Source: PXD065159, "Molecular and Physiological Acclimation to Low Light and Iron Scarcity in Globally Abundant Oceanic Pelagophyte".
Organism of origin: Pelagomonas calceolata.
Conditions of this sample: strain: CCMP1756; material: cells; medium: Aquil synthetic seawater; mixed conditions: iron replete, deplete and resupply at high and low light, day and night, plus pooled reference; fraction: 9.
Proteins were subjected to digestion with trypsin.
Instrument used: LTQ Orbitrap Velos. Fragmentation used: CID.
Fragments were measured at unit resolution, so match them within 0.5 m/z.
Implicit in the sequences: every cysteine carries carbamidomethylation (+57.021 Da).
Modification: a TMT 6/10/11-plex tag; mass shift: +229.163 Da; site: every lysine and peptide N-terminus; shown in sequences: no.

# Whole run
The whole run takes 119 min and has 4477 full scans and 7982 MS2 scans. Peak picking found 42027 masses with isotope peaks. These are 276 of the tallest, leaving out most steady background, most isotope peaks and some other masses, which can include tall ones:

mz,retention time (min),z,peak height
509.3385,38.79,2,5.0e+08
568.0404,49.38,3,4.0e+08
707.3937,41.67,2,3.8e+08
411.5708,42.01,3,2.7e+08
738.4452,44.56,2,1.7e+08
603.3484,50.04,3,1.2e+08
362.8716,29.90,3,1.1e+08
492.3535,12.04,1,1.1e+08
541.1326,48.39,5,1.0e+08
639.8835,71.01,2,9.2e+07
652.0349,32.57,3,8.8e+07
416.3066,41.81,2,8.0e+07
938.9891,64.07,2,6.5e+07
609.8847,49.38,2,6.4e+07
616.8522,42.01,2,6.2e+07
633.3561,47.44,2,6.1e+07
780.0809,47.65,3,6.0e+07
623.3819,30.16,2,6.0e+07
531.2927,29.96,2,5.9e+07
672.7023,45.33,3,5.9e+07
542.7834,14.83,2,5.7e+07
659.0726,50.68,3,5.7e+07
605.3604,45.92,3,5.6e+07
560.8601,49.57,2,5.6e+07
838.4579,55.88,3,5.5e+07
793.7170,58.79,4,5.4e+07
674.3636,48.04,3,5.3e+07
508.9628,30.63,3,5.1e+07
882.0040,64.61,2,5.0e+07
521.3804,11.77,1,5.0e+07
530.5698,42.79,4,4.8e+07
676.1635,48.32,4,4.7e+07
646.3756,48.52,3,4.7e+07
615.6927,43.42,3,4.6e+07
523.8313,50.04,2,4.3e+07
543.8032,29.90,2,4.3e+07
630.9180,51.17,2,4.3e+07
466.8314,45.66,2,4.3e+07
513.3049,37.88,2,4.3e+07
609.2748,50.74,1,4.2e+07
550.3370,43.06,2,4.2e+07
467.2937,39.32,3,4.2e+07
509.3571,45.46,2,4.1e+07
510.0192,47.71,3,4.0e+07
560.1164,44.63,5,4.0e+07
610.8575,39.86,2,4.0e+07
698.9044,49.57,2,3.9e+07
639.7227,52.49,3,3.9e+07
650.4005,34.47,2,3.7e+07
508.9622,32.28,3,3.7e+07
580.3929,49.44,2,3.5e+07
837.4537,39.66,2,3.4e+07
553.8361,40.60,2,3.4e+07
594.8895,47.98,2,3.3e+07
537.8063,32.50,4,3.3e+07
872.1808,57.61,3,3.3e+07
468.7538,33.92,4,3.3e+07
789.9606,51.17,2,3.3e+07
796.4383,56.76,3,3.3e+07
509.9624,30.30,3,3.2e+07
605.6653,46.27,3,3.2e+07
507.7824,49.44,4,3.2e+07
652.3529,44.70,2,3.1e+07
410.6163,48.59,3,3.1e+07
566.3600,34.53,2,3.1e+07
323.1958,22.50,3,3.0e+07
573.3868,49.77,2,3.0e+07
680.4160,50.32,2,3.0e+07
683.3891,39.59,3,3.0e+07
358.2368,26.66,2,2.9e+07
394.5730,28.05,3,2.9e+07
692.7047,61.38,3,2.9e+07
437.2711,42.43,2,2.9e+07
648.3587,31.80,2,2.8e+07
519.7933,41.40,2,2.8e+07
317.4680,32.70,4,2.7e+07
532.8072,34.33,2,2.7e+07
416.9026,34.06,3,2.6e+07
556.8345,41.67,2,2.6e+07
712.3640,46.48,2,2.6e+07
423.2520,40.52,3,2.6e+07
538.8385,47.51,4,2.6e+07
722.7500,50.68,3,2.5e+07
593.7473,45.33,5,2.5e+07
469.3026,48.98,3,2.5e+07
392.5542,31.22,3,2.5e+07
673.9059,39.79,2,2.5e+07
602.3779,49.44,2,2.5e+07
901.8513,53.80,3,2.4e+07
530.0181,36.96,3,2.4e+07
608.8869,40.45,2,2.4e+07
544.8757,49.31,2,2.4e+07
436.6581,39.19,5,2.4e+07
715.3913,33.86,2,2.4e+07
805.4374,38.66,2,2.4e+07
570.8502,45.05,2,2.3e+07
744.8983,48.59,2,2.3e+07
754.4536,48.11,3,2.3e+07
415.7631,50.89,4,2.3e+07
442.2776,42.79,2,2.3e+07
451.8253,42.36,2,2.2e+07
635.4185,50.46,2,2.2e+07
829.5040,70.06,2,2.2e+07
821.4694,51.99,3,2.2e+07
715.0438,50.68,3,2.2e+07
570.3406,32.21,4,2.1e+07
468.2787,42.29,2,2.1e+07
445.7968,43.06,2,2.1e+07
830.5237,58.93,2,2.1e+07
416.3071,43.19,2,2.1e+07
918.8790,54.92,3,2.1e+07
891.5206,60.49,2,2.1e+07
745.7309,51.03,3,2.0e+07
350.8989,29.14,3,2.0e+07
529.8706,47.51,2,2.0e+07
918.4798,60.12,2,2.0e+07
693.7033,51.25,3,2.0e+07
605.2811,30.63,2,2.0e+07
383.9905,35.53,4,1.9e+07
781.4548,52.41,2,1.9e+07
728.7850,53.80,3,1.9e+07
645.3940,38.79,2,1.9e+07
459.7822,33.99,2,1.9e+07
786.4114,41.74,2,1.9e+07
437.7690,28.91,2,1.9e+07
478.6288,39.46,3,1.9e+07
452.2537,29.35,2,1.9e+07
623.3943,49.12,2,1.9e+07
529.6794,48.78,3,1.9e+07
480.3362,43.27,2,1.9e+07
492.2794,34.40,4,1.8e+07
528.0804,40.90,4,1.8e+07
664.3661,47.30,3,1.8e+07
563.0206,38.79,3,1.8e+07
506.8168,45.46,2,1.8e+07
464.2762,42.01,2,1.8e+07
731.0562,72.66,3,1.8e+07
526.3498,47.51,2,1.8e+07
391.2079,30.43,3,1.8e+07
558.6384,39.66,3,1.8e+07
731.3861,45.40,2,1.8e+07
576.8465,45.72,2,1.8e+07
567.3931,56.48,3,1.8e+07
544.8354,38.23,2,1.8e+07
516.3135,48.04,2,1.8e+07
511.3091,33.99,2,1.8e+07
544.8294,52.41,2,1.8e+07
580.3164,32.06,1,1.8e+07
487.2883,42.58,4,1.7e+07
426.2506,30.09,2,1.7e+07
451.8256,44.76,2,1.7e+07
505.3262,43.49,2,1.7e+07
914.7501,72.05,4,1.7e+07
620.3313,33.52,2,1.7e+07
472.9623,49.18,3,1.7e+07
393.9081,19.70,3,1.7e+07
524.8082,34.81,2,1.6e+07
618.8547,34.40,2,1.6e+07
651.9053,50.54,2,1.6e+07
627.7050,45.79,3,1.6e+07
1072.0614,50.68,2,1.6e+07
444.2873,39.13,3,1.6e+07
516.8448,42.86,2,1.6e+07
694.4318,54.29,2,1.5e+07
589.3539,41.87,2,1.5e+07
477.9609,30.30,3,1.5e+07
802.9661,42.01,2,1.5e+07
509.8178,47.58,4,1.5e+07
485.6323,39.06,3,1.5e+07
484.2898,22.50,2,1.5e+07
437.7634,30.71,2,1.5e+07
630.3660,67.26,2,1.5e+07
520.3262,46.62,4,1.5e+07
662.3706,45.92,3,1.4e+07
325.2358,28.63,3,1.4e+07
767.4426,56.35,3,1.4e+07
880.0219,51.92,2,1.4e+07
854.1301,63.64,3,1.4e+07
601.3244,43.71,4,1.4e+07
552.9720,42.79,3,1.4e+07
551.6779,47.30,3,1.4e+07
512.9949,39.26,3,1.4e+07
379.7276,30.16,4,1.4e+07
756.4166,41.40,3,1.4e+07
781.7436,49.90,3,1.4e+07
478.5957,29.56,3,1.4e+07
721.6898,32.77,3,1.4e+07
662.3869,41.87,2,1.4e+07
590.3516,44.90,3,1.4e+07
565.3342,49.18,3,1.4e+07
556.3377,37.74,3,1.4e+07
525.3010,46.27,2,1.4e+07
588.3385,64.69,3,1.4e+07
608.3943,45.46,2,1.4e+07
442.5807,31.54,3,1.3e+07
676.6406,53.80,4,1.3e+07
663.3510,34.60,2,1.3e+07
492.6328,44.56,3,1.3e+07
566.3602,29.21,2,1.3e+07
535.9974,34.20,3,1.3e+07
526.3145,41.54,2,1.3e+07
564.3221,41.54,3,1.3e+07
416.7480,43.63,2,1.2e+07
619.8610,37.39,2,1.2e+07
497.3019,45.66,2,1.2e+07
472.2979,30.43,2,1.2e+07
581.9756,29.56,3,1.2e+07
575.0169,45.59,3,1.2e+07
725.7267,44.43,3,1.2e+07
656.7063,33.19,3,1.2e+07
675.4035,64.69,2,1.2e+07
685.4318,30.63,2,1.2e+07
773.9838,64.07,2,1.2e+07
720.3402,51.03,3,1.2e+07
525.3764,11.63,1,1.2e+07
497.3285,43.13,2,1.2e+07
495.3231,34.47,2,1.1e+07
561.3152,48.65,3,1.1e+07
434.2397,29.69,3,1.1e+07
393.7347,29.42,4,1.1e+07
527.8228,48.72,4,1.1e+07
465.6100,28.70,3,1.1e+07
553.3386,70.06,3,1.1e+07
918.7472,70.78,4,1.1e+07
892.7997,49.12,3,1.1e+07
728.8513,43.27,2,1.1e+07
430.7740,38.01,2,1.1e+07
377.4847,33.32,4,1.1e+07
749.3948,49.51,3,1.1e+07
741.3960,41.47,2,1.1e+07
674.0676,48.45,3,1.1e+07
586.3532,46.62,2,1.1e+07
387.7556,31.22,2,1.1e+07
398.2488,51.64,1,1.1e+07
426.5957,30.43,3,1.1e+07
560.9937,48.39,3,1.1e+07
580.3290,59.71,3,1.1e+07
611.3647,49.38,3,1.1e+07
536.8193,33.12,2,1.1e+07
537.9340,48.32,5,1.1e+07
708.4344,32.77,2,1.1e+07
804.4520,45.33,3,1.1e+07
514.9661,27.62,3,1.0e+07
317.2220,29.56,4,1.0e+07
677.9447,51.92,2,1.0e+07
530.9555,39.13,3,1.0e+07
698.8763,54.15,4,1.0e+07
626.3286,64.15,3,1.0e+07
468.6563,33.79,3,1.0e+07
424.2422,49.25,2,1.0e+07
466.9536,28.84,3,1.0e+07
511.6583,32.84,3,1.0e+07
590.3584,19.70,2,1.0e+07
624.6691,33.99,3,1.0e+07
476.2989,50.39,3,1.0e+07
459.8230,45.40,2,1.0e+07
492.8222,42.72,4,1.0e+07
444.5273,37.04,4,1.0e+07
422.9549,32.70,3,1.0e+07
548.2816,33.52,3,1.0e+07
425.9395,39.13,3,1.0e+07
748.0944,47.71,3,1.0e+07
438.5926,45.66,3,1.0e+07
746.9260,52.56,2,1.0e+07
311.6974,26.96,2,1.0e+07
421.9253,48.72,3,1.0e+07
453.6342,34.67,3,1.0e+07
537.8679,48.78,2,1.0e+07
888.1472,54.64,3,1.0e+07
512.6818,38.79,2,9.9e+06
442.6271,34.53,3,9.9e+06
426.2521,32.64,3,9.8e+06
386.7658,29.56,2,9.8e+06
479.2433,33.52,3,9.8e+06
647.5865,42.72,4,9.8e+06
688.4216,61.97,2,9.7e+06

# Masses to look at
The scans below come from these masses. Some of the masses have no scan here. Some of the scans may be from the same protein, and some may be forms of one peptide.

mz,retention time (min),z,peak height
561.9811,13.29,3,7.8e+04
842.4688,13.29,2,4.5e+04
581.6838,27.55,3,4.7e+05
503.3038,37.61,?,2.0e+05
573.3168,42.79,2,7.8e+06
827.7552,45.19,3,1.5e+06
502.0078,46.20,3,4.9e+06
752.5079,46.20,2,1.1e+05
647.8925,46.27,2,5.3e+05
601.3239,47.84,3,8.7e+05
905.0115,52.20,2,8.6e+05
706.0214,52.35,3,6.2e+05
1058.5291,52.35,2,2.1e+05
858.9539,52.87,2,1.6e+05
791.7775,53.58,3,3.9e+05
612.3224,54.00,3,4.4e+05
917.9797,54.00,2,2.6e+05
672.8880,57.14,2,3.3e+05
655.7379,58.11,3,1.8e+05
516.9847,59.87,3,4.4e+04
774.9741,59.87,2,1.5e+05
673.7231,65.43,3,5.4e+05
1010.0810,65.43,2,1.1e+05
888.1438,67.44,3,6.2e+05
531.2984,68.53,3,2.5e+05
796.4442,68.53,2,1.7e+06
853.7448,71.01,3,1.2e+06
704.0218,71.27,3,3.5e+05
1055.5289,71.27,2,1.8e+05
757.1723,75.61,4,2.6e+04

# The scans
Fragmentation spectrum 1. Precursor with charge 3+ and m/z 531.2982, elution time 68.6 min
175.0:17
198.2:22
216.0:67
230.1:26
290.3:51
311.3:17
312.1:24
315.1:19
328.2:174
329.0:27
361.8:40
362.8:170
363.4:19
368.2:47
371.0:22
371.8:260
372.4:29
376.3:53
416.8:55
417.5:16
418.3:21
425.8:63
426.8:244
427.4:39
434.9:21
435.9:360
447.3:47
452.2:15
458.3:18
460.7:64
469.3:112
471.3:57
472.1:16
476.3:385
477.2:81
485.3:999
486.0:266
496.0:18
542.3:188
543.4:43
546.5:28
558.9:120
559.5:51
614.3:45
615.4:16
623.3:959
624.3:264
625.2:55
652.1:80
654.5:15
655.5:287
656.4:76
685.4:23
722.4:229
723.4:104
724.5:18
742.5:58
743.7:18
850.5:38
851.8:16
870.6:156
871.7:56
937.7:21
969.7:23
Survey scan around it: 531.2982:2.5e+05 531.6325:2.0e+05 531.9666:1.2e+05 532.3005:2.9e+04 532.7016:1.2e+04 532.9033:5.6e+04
Sequence: AIGALSQVFWDR
Match confidence: very strong, 99%
Protein: Citrate synthase (PECAL_4P21500, A0A8J2X0B7)
Identified fragments:
y2	290.3
y3	476.3
y4	623.3
y5	722.4
y5++	361.8
y6	850.5
y6++	425.8
y7++	469.3
b3	471.3
b4	542.3
b5	655.5
b5++	328.2
b6	742.5
b6++	371.8
b7	870.6
b7++	435.9
b8	969.7
b8++	485.3
b9++	558.9
b10++	652.1
y6-H2O++	416.8
b6-H2O++	362.8
b7-H2O++	426.8
y3 13C	477.2
b4 13C	543.4
y4 13C	624.3
b5 13C	656.4
y5 13C	723.4
b7 13C	871.7

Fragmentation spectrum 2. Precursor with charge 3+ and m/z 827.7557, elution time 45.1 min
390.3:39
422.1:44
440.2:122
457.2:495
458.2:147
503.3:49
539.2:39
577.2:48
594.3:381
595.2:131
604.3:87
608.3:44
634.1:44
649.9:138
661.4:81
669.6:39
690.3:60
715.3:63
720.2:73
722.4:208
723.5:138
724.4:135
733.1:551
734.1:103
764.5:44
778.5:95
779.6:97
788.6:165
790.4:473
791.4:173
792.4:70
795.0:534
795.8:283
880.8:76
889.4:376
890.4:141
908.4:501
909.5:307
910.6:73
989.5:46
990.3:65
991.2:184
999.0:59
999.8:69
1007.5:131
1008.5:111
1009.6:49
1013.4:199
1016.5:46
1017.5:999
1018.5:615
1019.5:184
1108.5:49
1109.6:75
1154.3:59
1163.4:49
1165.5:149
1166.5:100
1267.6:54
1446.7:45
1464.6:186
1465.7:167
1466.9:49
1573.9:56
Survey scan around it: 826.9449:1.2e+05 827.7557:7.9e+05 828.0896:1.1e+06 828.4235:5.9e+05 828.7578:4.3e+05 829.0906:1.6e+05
Sequence: CLTGEVQPTTGTVWQHPNAR
Match confidence: very strong, 99%
Protein: ABC transporter domain-containing protein (PECAL_3P20680, A0A8J2SKK2)
Identified fragments:
y4	457.2
y5	594.3
y6	722.4
y7	908.4
y8	1007.5
y9	1108.5
y10	1165.5
y11++	634.1
y13	1464.6
y13++	733.1
y18++	990.3
b1	390.3
b2	503.3
b3	604.3
b4	661.4
b5	790.4
b6	889.4
b7	1017.5
b13	1573.9
b16++	1013.4
b19++	1154.3
y4-NH3	440.2
y5-NH3	577.2
b10-H2O++	649.9
b13-H2O++	778.5
b18-H2O++	1109.6
y4 13C	458.2
y5 13C	595.2
b5 13C	791.4
y7 13C	909.5
b7 13C	1018.5
y10 13C	1166.5
y13 13C	1465.7

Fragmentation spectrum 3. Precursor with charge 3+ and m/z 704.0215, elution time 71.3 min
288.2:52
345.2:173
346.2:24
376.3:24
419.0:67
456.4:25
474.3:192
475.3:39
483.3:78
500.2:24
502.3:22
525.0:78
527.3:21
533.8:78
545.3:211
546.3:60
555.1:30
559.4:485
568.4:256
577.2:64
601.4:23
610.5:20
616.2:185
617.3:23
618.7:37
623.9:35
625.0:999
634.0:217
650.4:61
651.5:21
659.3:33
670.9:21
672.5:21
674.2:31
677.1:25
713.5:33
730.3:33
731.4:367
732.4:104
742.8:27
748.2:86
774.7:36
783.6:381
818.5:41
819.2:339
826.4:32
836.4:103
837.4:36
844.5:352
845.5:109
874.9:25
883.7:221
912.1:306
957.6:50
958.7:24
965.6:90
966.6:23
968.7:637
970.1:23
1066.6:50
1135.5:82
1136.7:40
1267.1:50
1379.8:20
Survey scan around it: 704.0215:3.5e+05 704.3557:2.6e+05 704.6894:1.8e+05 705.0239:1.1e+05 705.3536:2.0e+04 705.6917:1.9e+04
Sequence: CM[Oxidation]LWETSLLDAAEGIR
Match confidence: very strong, 99%
Protein: Citrate synthase (PECAL_4P21500, A0A8J2X0B7)
Identified fragments:
y2	288.2
y3	345.2
y4	474.3
y5	545.3
y6	616.2
y7	731.4
y8	844.5
y9	957.6
b3	650.4
b4	836.4
b5	965.6
b6	1066.6
b8++	634.0
b9	1379.8
b10++	748.2
b11++	783.6
b12++	819.2
b13++	883.7
b14++	912.1
b15++	968.7
y5-H2O	527.3
b7-H2O	1135.5
b8-H2O++	625.0
y4 13C	475.3
y5 13C	546.3
y6 13C	617.3
b3 13C	651.5
y7 13C	732.4
b4 13C	837.4
y8 13C	845.5
y9 13C	958.7
b5 13C	966.6

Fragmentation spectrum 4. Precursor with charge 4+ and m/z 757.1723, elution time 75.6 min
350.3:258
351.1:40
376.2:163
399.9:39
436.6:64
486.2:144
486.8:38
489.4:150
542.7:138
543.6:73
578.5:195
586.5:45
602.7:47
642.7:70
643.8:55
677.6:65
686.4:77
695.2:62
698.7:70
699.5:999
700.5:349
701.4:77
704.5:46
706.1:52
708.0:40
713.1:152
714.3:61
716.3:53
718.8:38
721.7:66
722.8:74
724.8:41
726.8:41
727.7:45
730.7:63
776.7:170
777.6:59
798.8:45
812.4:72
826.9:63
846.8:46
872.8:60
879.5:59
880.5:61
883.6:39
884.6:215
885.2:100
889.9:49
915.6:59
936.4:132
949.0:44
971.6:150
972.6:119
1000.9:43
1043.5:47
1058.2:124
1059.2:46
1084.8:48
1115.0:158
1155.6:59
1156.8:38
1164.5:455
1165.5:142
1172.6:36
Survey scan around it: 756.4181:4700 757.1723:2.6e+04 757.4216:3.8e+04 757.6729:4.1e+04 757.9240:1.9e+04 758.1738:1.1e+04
Sequence: unknown

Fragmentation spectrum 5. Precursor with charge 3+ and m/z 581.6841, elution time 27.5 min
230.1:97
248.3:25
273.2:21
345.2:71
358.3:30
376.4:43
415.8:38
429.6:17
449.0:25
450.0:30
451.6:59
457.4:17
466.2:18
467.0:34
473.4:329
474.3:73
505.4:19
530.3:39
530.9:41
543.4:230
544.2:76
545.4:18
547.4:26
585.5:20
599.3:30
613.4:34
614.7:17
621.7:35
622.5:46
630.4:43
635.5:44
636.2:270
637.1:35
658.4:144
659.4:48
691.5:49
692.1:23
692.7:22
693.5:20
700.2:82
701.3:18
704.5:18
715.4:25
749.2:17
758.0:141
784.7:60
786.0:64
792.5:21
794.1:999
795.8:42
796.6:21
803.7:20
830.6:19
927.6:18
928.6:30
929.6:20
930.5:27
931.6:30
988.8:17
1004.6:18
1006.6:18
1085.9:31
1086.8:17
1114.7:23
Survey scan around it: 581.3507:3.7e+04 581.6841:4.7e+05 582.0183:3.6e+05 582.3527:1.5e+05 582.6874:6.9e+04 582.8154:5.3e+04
Sequence: DQGQPSAKPK
Match confidence: very strong, 99%
Protein: Transcription initiation factor IIF subunit alpha (PCAL00307_LOCUS7249, A0A7S3ZS74)
Identified fragments:
y1	376.4
y3++	415.8
y5	988.8
y6++	543.4
y9++	700.2
b1	345.2
b3	530.3
b4	658.4
y1-H2O	358.3
a4	630.4
y2 or b2	473.4
y8++ or b8++	636.2
b4 13C	659.4

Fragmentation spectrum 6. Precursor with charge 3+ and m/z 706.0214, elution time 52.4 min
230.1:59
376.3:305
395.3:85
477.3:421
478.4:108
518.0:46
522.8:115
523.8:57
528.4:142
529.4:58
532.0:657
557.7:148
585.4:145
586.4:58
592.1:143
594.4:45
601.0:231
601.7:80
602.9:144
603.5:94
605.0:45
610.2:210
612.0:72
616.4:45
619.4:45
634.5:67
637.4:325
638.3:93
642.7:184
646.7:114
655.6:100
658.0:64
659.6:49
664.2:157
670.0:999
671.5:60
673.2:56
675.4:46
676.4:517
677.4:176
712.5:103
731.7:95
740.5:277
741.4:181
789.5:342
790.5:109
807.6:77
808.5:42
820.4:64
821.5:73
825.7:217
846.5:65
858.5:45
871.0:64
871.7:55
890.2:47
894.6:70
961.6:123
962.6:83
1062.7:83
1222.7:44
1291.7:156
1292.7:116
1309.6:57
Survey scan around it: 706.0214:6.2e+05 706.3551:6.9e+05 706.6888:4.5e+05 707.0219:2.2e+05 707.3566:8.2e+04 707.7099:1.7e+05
Sequence: DMTVLGDTCSIGCTK
Match confidence: very strong, 99%
Protein: DNA sliding clamp PCNA (PECAL_5P26210, A0A8J2SZG7)
Identified fragments:
y1	376.3
y2	477.3
y3	637.4
y5	807.6
y6	894.6
b4	676.4
b5	789.5
b6	846.5
b7	961.6
b8	1062.7
b8++	532.0
b9	1222.7
b9++	612.0
b10	1309.6
b12++	740.5
b13++	820.4
b14++	871.0
y3-H2O	619.4
b8-H2O++	522.8
b9-H2O++	602.9
b10-H2O	1291.7
b12-H2O++	731.7
b5++ or y5-H2O++	395.3
b10++ or y10-H2O++	655.6
y2 13C	478.4
y3 13C	638.3
y5 13C	808.5
b7 13C	962.6
b10-H2O 13C	1292.7

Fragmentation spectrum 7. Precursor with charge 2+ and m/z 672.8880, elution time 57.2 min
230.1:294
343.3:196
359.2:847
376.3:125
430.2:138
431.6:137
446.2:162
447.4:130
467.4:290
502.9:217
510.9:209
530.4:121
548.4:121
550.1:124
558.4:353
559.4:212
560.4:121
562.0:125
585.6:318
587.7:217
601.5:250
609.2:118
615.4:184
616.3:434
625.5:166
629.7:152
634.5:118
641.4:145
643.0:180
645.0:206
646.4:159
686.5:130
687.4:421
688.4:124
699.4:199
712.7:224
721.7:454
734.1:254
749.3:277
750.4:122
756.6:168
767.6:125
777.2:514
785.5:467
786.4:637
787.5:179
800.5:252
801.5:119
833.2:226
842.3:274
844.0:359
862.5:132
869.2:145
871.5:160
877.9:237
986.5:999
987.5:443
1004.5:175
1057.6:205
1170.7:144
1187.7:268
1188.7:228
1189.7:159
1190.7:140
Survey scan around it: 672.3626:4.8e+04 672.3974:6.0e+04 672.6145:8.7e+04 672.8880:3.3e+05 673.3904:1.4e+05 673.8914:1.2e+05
Sequence: ESLGALADAIR
Match confidence: very strong, 99%
Protein: ABC transporter domain-containing protein (PECAL_3P20680, A0A8J2SKK2)
Identified fragments:
y8	786.4
y10	986.5
b2	446.2
b4	616.3
b5	687.4
b6	800.5
b7	871.5
b9	1057.6
b10	1170.7
y3 or b1	359.2
b5 13C	688.4
y8 13C	787.5
b6 13C	801.5
y10 13C	987.5

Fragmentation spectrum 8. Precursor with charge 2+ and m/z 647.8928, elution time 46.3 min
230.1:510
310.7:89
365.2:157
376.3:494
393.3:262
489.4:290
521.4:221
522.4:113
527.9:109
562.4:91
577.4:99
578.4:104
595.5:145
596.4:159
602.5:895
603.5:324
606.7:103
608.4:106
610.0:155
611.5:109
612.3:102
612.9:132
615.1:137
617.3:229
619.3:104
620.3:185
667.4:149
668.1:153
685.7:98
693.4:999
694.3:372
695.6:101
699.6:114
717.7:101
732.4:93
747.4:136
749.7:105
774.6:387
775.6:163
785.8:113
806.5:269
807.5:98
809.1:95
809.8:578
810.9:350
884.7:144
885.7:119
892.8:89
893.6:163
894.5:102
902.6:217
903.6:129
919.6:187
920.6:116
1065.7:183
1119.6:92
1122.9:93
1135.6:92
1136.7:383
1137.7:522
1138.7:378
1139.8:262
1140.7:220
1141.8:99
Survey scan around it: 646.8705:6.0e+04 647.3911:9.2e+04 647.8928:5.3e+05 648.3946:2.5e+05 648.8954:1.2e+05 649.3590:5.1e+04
Sequence: YQGDILK
Match confidence: very strong, 99%
Protein: ABC transporter domain-containing protein (PECAL_6P05900, A0A8J2T110)
Identified fragments:
y1	376.3
y2	489.4
y3	602.5
y4	717.7
y5	774.6
y6	902.6
b1	393.3
b2	521.4
b3	578.4
b4	693.4
b5	806.5
b6	919.6
y6-H2O	884.7
a1	365.2
y3 13C	603.5
b4 13C	694.3
y5 13C	775.6
b5 13C	807.5
y6 13C	903.6
b6 13C	920.6

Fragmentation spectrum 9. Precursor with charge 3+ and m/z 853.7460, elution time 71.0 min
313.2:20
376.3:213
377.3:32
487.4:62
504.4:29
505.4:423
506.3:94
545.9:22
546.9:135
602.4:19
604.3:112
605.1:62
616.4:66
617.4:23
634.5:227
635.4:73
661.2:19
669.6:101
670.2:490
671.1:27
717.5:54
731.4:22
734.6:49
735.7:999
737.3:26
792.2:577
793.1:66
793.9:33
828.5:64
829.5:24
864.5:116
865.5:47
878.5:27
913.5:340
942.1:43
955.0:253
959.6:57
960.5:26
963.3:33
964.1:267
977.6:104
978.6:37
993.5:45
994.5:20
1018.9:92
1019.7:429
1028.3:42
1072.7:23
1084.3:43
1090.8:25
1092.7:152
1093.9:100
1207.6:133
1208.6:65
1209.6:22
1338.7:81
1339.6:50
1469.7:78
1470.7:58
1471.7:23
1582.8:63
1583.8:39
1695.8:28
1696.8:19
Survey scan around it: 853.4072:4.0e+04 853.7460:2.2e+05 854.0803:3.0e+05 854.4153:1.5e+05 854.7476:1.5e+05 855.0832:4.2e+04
Sequence: AADEDFDVDMMLLETEEK
Match confidence: very strong, 99%
Protein: Ribosome recycling factor domain-containing protein (PCAL00307_LOCUS14139, A0A7S3ZZ80)
Identified fragments:
y1	376.3
y2	505.4
y3	634.5
y5	864.5
y6	977.6
y7	1090.8
y7++	545.9
y10++	734.6
b5	731.4
b6	878.5
b7	993.5
b8++	546.9
b9	1207.6
b9++	604.3
b10	1338.7
b10++	670.2
b11	1469.7
b11++	735.7
b12	1582.8
b12++	792.2
b13	1695.8
y4-H2O	717.5
y6-H2O	959.6
y7-H2O	1072.7
b16-H2O++	1018.9
b8 or b17++	1092.7
y1 13C	377.3
y2 13C	506.3
y3 13C	635.4
y5 13C	865.5
y6 13C	978.6
b7 13C	994.5
b9 13C	1208.6
b10 13C	1339.6
b11 13C	1470.7
b12 13C	1583.8
b13 13C	1696.8

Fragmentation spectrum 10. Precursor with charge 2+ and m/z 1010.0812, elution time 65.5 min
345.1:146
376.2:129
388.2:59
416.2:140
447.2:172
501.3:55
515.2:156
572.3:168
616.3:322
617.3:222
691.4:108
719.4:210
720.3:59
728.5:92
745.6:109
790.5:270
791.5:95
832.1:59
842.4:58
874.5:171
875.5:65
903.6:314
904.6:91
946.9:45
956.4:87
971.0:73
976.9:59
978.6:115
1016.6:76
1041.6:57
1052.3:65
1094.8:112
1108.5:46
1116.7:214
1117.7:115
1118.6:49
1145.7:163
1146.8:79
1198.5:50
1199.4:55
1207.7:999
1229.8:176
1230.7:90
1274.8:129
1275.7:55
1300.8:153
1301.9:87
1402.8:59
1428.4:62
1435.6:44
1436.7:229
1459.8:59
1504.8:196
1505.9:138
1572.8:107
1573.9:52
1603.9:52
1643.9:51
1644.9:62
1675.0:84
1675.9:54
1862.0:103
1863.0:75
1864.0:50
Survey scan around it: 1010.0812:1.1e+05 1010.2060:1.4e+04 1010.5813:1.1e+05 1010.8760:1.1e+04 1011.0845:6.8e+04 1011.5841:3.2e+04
Sequence: DAVGFALLEEQGIAK
Match confidence: very strong, 99%
Protein: Alanine--tRNA ligase (PECAL_5P04600, A0A8J2X5F8)
Identified fragments:
y1	376.2
y2	447.2
y5	745.6
y6	874.5
y8	1116.7
y9	1229.8
y10	1300.8
y12	1504.8
y13	1603.9
y14	1675.0
b1	345.1
b2	416.2
b3	515.2
b4	572.3
b5	719.4
b6	790.5
b7	903.6
b8	1016.6
b9	1145.7
b10	1274.8
b11	1402.8
b12	1459.8
b13	1572.8
b14	1643.9
y5-NH3	728.5
a2	388.2
a5	691.4
b5 13C	720.3
b6 13C	791.5
b7 13C	904.6
y8 13C	1117.7
b9 13C	1146.8
y9 13C	1230.7
b10 13C	1275.7
y10 13C	1301.9
y12 13C	1505.9
b13 13C	1573.9
b14 13C	1644.9
y14 13C	1675.9

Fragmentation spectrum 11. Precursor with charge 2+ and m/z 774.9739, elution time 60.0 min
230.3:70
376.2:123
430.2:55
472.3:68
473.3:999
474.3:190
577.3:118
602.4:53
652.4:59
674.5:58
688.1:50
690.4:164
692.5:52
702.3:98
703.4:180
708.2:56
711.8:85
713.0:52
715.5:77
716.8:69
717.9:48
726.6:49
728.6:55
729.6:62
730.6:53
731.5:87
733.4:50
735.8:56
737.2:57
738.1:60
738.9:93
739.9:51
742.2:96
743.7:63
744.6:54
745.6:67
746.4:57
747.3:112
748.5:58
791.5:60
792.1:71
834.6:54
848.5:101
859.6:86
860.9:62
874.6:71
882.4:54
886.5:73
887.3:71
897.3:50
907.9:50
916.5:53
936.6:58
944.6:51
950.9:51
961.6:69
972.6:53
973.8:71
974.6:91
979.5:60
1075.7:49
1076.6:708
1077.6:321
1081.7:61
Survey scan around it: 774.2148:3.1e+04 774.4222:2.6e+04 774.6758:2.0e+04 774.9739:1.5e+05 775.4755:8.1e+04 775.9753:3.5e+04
Sequence: SIFLGTIDPK
Match confidence: very strong, 99%
Protein: Alanine--tRNA ligase (PECAL_5P04600, A0A8J2X5F8)
Identified fragments:
y1	376.2
y2	473.3
y6	859.6
y7	972.6
b2	430.2
b3	577.3
b4	690.4
b6	848.5
b7	961.6
b8	1076.6
y2 13C	474.3
b8 13C	1077.6

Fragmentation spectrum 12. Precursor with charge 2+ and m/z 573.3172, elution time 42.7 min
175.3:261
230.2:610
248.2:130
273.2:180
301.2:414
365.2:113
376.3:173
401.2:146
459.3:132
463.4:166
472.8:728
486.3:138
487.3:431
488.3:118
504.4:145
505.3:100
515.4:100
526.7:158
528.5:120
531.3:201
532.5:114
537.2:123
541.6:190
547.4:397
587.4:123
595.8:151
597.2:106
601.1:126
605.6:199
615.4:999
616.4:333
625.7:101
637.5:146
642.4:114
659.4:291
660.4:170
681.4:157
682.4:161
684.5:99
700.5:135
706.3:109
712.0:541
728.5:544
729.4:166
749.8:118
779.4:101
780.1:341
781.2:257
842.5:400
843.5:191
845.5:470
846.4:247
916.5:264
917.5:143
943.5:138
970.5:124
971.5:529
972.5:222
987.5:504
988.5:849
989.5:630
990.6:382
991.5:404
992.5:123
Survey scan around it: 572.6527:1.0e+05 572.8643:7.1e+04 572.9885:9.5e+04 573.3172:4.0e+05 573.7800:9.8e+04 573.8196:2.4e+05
Sequence: AWQLNER
Match confidence: very strong, 99%
Protein: Phosphoglycerate mutase (PCAL00307_LOCUS13447, A0A7S3ZYP2)
Identified fragments:
y1	175.3
y4	531.3
y5	659.4
y6	845.5
b1	301.2
b2	487.3
b3	615.4
b4	728.5
b5	842.5
b6	971.5
y3-NH3	401.2
a1	273.2
a2	459.3
a3	587.4
a6	943.5
b2 13C	488.3
b3 13C	616.4
b4 13C	729.4
b5 13C	843.5
y6 13C	846.4
b6 13C	972.5

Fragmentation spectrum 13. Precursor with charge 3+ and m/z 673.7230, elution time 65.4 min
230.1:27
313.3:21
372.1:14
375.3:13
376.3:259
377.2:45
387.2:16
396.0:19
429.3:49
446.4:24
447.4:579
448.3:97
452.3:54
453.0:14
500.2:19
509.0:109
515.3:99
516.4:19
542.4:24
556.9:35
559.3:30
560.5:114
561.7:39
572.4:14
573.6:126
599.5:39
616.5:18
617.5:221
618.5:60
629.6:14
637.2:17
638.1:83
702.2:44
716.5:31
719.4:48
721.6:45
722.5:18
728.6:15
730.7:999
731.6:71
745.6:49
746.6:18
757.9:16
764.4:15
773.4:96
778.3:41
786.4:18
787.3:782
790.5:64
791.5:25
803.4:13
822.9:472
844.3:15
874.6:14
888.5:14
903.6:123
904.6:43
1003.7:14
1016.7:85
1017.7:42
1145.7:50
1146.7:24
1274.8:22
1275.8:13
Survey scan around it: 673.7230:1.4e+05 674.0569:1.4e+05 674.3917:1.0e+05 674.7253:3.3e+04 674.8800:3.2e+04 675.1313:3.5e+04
The same neutral mass as scan 10, in a different charge state and at about the same time. Shared peaks include that scan's b6, b7, b8, b9, b10, y1, y2 and y5.
Sequence: DAVGFALLEEQGIAK
Match confidence: very strong, 99%
Protein: Alanine--tRNA ligase (PECAL_5P04600, A0A8J2X5F8)
Identified fragments:
y1	376.3
y2	447.4
y3	560.5
y4	617.5
y5	745.6
y7	1003.7
b3	515.3
b4	572.4
b5	719.4
b6	790.5
b7	903.6
b7++	452.3
b8	1016.7
b8++	509.0
b9	1145.7
b9++	573.6
b10	1274.8
b10++	638.1
b12++	730.7
b13++	787.3
b14++	822.9
y3-H2O	542.4
y4-H2O	599.5
b6-NH3	773.4
b12-H2O++	721.6
y1 13C	377.2
y2 13C	448.3
b3 13C	516.4
y4 13C	618.5
y5 13C	746.6
b6 13C	791.5
b7 13C	904.6
b8 13C	1017.7
b9 13C	1146.7
b10 13C	1275.8

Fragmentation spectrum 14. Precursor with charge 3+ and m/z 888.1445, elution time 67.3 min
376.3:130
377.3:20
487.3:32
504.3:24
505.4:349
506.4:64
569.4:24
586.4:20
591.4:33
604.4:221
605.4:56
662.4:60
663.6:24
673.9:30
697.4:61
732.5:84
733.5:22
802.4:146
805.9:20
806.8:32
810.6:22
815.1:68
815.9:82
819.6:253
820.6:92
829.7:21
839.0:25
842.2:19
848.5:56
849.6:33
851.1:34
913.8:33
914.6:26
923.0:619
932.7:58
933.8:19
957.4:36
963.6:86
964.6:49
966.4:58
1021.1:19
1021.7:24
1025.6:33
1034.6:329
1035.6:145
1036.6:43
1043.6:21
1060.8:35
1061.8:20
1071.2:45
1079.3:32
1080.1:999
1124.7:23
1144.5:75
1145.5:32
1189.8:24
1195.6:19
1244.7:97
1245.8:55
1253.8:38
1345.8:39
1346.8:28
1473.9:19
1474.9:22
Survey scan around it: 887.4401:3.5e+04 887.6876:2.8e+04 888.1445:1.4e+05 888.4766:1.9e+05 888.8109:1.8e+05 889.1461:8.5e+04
Sequence: FDVAWDAPLTQEQLSQVEK
Match confidence: very strong, 99%
Protein: Alanine--tRNA ligase (PECAL_5P04600, A0A8J2X5F8)
Identified fragments:
y1	376.3
y2	505.4
y3	604.4
y4	732.5
y5	819.6
y6	932.7
y7	1060.8
y8	1189.8
y12++	815.1
b3	591.4
b4	662.4
b5	848.5
b6	963.6
b7	1034.6
b9	1244.7
b10	1345.8
b11	1473.9
b14++	923.0
y2-H2O	487.3
y3-H2O	586.4
y7-NH3	1043.6
y2 13C	506.4
y3 13C	605.4
b4 13C	663.6
y4 13C	733.5
b5 13C	849.6
y6 13C	933.8
b6 13C	964.6
b7 13C	1035.6
y7 13C	1061.8
b9 13C	1245.8
b10 13C	1346.8

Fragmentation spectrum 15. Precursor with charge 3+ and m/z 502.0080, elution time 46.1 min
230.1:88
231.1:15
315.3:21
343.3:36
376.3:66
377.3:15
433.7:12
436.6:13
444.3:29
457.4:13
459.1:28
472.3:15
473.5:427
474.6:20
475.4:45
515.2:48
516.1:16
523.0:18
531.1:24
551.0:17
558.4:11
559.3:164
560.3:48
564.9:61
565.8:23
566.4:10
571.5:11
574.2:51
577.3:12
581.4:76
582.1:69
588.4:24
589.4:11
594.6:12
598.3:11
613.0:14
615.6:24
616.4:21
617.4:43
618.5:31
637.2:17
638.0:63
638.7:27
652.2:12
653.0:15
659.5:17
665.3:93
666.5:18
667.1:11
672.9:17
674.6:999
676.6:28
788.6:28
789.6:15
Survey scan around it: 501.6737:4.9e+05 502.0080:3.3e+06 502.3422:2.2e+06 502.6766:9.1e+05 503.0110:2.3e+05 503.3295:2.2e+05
Sequence: LTDKLVK
Match confidence: very strong, 99%
Protein: Ribosome recycling factor domain-containing protein (PCAL00307_LOCUS14139, A0A7S3ZZ80)
Identified fragments:
y1	376.3
y2	475.4
y3	588.4
y4++	473.5
y5++	531.1
y6++	581.4
b1	343.3
b2	444.3
b3	559.3
b6++	564.9
a1	315.3
y1 13C	377.3
b3 13C	560.3
y3 13C	589.4

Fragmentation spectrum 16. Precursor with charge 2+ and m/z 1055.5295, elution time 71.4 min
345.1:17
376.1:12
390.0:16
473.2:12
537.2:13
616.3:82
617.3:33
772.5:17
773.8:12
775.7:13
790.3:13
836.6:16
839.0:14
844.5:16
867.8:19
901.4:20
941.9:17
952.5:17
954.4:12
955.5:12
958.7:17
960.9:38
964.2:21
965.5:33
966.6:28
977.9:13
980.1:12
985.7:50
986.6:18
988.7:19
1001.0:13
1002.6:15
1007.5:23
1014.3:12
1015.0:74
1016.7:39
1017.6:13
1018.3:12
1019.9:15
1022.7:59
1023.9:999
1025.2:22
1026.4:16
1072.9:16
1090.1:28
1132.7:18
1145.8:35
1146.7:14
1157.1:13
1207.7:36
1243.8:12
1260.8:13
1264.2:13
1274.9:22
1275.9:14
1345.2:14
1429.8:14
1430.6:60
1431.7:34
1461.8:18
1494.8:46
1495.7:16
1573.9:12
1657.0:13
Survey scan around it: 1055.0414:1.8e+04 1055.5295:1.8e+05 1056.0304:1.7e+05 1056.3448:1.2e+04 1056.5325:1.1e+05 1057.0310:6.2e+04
Sequence: CM[Oxidation]LWETSLLDAAEGIR
Match confidence: strong, 90%
Protein: Citrate synthase (PECAL_4P21500, A0A8J2X0B7)
Identified fragments:
y6	616.3
y11	1145.8
y12	1274.9
b5	965.5
b10	1494.8
y6 13C	617.3
y11 13C	1146.7
y12 13C	1275.9
b10 13C	1495.7

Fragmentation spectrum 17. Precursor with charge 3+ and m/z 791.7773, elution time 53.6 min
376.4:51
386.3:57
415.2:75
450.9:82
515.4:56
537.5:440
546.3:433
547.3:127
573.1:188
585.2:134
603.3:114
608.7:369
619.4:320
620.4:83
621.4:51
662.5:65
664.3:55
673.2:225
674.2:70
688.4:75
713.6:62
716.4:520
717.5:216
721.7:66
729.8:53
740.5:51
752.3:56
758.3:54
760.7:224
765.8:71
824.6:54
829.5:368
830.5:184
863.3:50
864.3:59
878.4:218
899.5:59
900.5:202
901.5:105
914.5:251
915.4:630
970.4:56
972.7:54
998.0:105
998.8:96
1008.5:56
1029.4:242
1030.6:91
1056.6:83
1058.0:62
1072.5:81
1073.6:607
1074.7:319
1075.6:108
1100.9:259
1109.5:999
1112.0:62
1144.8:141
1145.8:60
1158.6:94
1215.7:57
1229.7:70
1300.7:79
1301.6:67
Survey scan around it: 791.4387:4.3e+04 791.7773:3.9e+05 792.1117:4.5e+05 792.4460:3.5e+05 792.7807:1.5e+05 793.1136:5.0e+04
Sequence: SNDGLLAEEAAPKPSFLR
Match confidence: very strong, 99%
Protein: WW domain-containing protein (PECAL_4P03430, A0A8J2X060)
Identified fragments:
y5	619.4
y7	1073.6
y7++	537.5
y8	1144.8
y8++	573.1
y9	1215.7
y9++	608.7
y10++	673.2
y15++	914.5
b3	546.3
b4	603.3
b5	716.4
b7	900.5
b7++	450.9
b9	1158.6
b10	1229.7
b11	1300.7
b13++	878.4
y7-NH3	1056.6
a5	688.4
b6 or y13++	829.5
b3 13C	547.3
y5 13C	620.4
b5 13C	717.5
b7 13C	901.5
y7 13C	1074.7
y8 13C	1145.8
b11 13C	1301.6

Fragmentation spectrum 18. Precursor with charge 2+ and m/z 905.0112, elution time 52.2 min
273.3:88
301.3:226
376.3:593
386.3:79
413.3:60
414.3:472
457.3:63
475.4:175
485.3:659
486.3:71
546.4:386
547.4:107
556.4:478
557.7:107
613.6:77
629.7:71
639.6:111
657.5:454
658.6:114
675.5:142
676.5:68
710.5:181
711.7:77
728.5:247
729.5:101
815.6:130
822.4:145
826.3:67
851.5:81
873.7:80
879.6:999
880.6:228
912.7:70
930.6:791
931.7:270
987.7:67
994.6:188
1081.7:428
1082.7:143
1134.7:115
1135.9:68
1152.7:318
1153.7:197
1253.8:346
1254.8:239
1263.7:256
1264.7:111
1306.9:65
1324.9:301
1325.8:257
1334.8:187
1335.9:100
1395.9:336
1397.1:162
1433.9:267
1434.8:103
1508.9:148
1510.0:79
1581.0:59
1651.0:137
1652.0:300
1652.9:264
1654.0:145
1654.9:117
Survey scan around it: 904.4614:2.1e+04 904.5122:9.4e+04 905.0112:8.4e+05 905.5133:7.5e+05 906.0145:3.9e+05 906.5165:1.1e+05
Sequence: ALAATASDGFEAVK
Match confidence: very strong, 99%
Protein: Uncharacterized protein (PCAL00307_LOCUS6483, A0A6S8SZR9)
Identified fragments:
y1	376.3
y2	475.4
y3	546.4
y4	675.5
y5	822.4
y6	879.6
y7	994.6
y8	1081.7
y9	1152.7
y10	1253.8
y11	1324.9
y12	1395.9
y13	1508.9
b1	301.3
b2	414.3
b3	485.3
b4	556.4
b5	657.5
b6	728.5
b7	815.6
b8	930.6
b9	987.7
b10	1134.7
b11	1263.7
b12	1334.8
b13	1433.9
b5-H2O	639.6
b6-H2O	710.5
b8-H2O	912.7
a1	273.3
a2	386.3
a5	629.7
b3 13C	486.3
y3 13C	547.4
b5 13C	658.6
y4 13C	676.5
b6-H2O 13C	711.7
b6 13C	729.5
y6 13C	880.6
b8 13C	931.7
y8 13C	1082.7
b10 13C	1135.9
y9 13C	1153.7
y10 13C	1254.8
b11 13C	1264.7
y11 13C	1325.8
b12 13C	1335.9
b13 13C	1434.8
y13 13C	1510.0

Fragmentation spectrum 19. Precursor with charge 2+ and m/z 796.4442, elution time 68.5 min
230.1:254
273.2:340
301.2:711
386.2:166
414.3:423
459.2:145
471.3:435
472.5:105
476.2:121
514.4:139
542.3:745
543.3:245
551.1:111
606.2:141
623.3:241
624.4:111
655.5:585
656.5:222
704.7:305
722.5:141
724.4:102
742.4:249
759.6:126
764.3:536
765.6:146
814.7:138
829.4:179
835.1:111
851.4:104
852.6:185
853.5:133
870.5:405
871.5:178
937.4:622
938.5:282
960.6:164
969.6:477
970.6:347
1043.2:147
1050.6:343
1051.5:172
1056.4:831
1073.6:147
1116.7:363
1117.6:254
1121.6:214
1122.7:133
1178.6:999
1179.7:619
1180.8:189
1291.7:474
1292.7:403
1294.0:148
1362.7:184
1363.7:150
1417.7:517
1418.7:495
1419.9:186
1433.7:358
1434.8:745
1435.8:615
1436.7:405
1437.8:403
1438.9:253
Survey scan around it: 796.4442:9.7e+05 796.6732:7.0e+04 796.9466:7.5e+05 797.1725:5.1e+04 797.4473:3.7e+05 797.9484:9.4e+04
Same neutral mass as scan 1, in a different charge state and at about the same time. The peaks in common include scan 1's b4, b5, b6, b7, b8, y3, y4 and y5.
Sequence: AIGALSQVFWDR
Match confidence: very strong, 99%
Protein: Citrate synthase (PECAL_4P21500, A0A8J2X0B7)
Identified fragments:
y3	476.2
y4	623.3
y5	722.5
y7	937.4
y8	1050.6
y9	1121.6
y10	1178.6
y11	1291.7
b1	301.2
b2	414.3
b3	471.3
b4	542.3
b5	655.5
b6	742.4
b7	870.5
b8	969.6
b9	1116.7
b11	1417.7
y3-NH3	459.2
b6-H2O	724.4
b7-H2O	852.6
a1	273.2
a2	386.2
a4	514.4
b3 13C	472.5
b4 13C	543.3
y4 13C	624.4
b5 13C	656.5
b7 13C	871.5
y7 13C	938.5
b8 13C	970.6
y8 13C	1051.5
b9 13C	1117.6
y9 13C	1122.7
y10 13C	1179.7
y11 13C	1292.7
b11 13C	1418.7

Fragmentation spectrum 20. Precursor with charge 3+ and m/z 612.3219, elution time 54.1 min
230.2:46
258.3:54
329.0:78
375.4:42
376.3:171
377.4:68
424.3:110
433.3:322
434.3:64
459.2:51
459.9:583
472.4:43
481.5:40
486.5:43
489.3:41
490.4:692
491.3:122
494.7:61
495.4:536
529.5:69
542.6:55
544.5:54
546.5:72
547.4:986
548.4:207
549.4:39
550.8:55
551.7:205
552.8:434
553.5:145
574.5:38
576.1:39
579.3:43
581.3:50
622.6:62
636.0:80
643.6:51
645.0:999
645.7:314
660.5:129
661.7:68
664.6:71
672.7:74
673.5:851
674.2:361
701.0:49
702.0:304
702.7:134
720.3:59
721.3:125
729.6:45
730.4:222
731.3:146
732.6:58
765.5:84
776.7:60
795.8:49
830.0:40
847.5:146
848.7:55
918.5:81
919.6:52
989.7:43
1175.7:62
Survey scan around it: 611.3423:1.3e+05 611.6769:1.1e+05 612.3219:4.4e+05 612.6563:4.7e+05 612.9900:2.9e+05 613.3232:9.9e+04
Sequence: EWCAAAADAIGGGK
Match confidence: very strong, 99%
Protein: Alanine--tRNA ligase (PECAL_5P04600, A0A8J2X5F8)
Identified fragments:
y1	376.3
y2	433.3
y3	490.4
y4	547.4
y5	660.5
y12++	645.7
b5	847.5
b6	918.5
b7	989.7
b8++	552.8
b9	1175.7
b10++	645.0
b11++	673.5
b12++	702.0
y3-H2O	472.4
y4-H2O	529.5
b10-H2O++	636.0
b13-H2O++	721.3
y2 13C	434.3
y3 13C	491.3
y4 13C	548.4
y5 13C	661.7
b5 13C	848.7
b6 13C	919.6

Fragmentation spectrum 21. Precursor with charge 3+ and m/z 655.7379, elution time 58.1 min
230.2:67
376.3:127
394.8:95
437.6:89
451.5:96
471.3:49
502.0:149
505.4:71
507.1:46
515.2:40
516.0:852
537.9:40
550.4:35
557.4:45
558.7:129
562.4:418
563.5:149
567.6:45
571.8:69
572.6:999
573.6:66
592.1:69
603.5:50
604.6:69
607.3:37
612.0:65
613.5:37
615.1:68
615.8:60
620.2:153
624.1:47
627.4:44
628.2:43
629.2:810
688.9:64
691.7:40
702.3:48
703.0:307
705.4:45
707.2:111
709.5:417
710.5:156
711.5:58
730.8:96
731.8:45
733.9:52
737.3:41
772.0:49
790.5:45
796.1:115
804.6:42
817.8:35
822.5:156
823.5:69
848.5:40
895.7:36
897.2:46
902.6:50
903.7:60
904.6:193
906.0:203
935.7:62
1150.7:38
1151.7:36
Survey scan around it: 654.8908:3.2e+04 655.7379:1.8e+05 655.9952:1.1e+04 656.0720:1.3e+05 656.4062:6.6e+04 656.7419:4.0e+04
Sequence: KSNLELLFGEK
Match confidence: very strong, 99%
Protein: FAD dependent oxidoreductase domain-containing protein (PECAL_3P21390, A0A8J2WY37)
Identified fragments:
y1	376.3
y2	505.4
y3	562.4
y4	709.5
y5	822.5
y6	935.7
b3++	394.8
b4++	451.5
b5++	516.0
b6++	572.6
b7++	629.2
b9++	730.8
y5-H2O	804.6
b7-H2O++ or b7-NH3++	620.2
y3 13C	563.5
y4 13C	710.5
y5 13C	823.5

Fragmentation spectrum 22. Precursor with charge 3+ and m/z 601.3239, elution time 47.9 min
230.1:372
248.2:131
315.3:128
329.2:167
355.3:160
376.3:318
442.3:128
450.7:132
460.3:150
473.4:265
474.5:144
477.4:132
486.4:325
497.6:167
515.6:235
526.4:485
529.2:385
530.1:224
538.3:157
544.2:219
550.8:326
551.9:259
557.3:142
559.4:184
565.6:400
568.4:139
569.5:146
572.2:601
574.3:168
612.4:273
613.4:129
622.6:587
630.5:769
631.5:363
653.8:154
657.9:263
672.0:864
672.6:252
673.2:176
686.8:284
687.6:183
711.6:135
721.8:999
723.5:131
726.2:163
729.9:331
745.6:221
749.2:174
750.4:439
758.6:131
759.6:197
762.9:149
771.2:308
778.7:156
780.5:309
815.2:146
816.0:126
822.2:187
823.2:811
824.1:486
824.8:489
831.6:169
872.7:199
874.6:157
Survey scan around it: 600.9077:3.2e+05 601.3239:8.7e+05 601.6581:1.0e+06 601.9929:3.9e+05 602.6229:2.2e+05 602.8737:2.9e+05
Sequence: GWRPAMEDAVVVSR
Match confidence: very strong, 99%
Protein: PPM-type phosphatase domain-containing protein (PECAL_1P34990, A0A8J2S7L5)
Identified fragments:
y4	460.3
y5	559.4
y6	630.5
y7	745.6
y8	874.6
y13++	758.6
b2	473.4
b3++	315.3
b7++	529.2
b9++	622.6
b10++	672.0
b11++	721.8
b12++	771.2
y4-H2O	442.3
y6-H2O or b3-NH3	612.4
y6 13C	631.5

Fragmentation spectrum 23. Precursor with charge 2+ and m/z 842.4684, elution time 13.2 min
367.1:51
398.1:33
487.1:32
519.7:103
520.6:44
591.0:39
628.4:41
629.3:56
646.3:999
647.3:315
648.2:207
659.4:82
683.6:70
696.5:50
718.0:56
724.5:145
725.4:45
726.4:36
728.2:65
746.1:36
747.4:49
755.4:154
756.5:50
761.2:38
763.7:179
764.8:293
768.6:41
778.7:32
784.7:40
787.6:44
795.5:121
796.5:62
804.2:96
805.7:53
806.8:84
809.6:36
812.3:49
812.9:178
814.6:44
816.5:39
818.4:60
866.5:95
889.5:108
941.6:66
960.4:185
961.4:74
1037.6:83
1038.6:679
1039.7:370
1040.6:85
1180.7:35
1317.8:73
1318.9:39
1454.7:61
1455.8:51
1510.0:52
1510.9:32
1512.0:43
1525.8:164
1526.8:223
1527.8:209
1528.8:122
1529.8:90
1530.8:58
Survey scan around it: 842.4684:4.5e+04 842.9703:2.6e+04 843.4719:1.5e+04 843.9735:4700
Sequence: HKAAGDAANASGR
Match confidence: very strong, 99%
Protein: Translin (PCAL00307_LOCUS18766, A0A7S4EC85)
Identified fragments:
y7	646.3
y9	818.4
y10	889.5
y11	960.4
y12	1317.8
y12++	659.4
b1	367.1
b2	724.5
b3	795.5
b4	866.5
b6	1038.6
b6++	519.7
b8	1180.7
b12++	755.4
y5-NH3	487.1
y7-H2O	628.4
y7-NH3	629.3
a2	696.5
y7 13C	647.3
b2 13C	725.4
b3 13C	796.5
y11 13C	961.4
b6 13C	1039.7
y12 13C	1318.9

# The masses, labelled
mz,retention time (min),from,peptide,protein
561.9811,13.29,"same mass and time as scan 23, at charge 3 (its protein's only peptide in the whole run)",HKAAGDAANASGR,Translin (A0A7S4EC85) (rests on one peptide)
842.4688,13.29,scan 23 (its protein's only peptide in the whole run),HKAAGDAANASGR,Translin (A0A7S4EC85) (rests on one peptide)
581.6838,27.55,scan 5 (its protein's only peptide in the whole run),DQGQPSAKPK,Transcription initiation factor IIF subunit alpha (A0A7S3ZS74) (rests on one peptide)
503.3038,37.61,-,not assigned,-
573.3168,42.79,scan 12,AWQLNER,Phosphoglycerate mutase (A0A7S3ZYP2)
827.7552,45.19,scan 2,CLTGEVQPTTGTVWQHPNAR,ABC transporter domain-containing protein (A0A8J2SKK2)
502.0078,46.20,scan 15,LTDKLVK,Ribosome recycling factor domain-containing protein (A0A7S3ZZ80)
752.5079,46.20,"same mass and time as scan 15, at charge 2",LTDKLVK,Ribosome recycling factor domain-containing protein (A0A7S3ZZ80)
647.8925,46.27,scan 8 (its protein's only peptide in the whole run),YQGDILK,ABC transporter domain-containing protein (A0A8J2T110) (rests on one peptide)
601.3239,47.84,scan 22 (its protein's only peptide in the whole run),GWRPAMEDAVVVSR,PPM-type phosphatase domain-containing protein (A0A8J2S7L5) (rests on one peptide)
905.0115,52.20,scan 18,ALAATASDGFEAVK,Uncharacterized protein (A0A6S8SZR9)
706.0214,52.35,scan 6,DMTVLGDTCSIGCTK,DNA sliding clamp PCNA (A0A8J2SZG7)
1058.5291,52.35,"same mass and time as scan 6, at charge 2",DMTVLGDTCSIGCTK,DNA sliding clamp PCNA (A0A8J2SZG7)
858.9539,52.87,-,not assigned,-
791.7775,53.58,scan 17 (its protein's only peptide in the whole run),SNDGLLAEEAAPKPSFLR,WW domain-containing protein (A0A8J2X060) (rests on one peptide)
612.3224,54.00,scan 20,EWCAAAADAIGGGK,Alanine--tRNA ligase (A0A8J2X5F8)
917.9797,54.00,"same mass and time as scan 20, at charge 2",EWCAAAADAIGGGK,Alanine--tRNA ligase (A0A8J2X5F8)
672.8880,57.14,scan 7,ESLGALADAIR,ABC transporter domain-containing protein (A0A8J2SKK2)
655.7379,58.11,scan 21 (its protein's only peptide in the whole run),KSNLELLFGEK,FAD dependent oxidoreductase domain-containing protein (A0A8J2WY37) (rests on one peptide)
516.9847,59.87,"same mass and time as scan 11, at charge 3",SIFLGTIDPK,Alanine--tRNA ligase (A0A8J2X5F8)
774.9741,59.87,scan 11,SIFLGTIDPK,Alanine--tRNA ligase (A0A8J2X5F8)
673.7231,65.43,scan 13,DAVGFALLEEQGIAK,Alanine--tRNA ligase (A0A8J2X5F8)
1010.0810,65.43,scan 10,DAVGFALLEEQGIAK,Alanine--tRNA ligase (A0A8J2X5F8)
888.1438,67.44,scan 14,FDVAWDAPLTQEQLSQVEK,Alanine--tRNA ligase (A0A8J2X5F8)
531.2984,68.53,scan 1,AIGALSQVFWDR,Citrate synthase (A0A8J2X0B7)
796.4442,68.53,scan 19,AIGALSQVFWDR,Citrate synthase (A0A8J2X0B7)
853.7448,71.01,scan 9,AADEDFDVDMMLLETEEK,Ribosome recycling factor domain-containing protein (A0A7S3ZZ80)
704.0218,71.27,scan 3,CM[Oxidation]LWETSLLDAAEGIR,Citrate synthase (A0A8J2X0B7)
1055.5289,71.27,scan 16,CM[Oxidation]LWETSLLDAAEGIR,Citrate synthase (A0A8J2X0B7)
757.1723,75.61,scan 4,not assigned,-

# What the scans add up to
- Scans 1, 3, 16 and 19: 2 peptides of Citrate synthase (PECAL_4P21500, A0A8J2X0B7). These scans cover residues 74-89 and 431-442 of its 466 residues.
- Scans 2 and 7: 2 peptides of ABC transporter domain-containing protein (PECAL_3P20680, A0A8J2SKK2). These scans cover residues 673-692 and 894-904 of its 1019 residues.
- Scans 9 and 15: 2 peptides of Ribosome recycling factor domain-containing protein (PCAL00307_LOCUS14139, A0A7S3ZZ80). These scans cover residues 32-49 and 198-204 of its 220 residues.
- Scans 10, 11, 13, 14 and 20: 4 peptides of Alanine--tRNA ligase (PECAL_5P04600, A0A8J2X5F8). These scans cover residues 71-80, 675-693, 772-786 and 953-966 of its 1000 residues.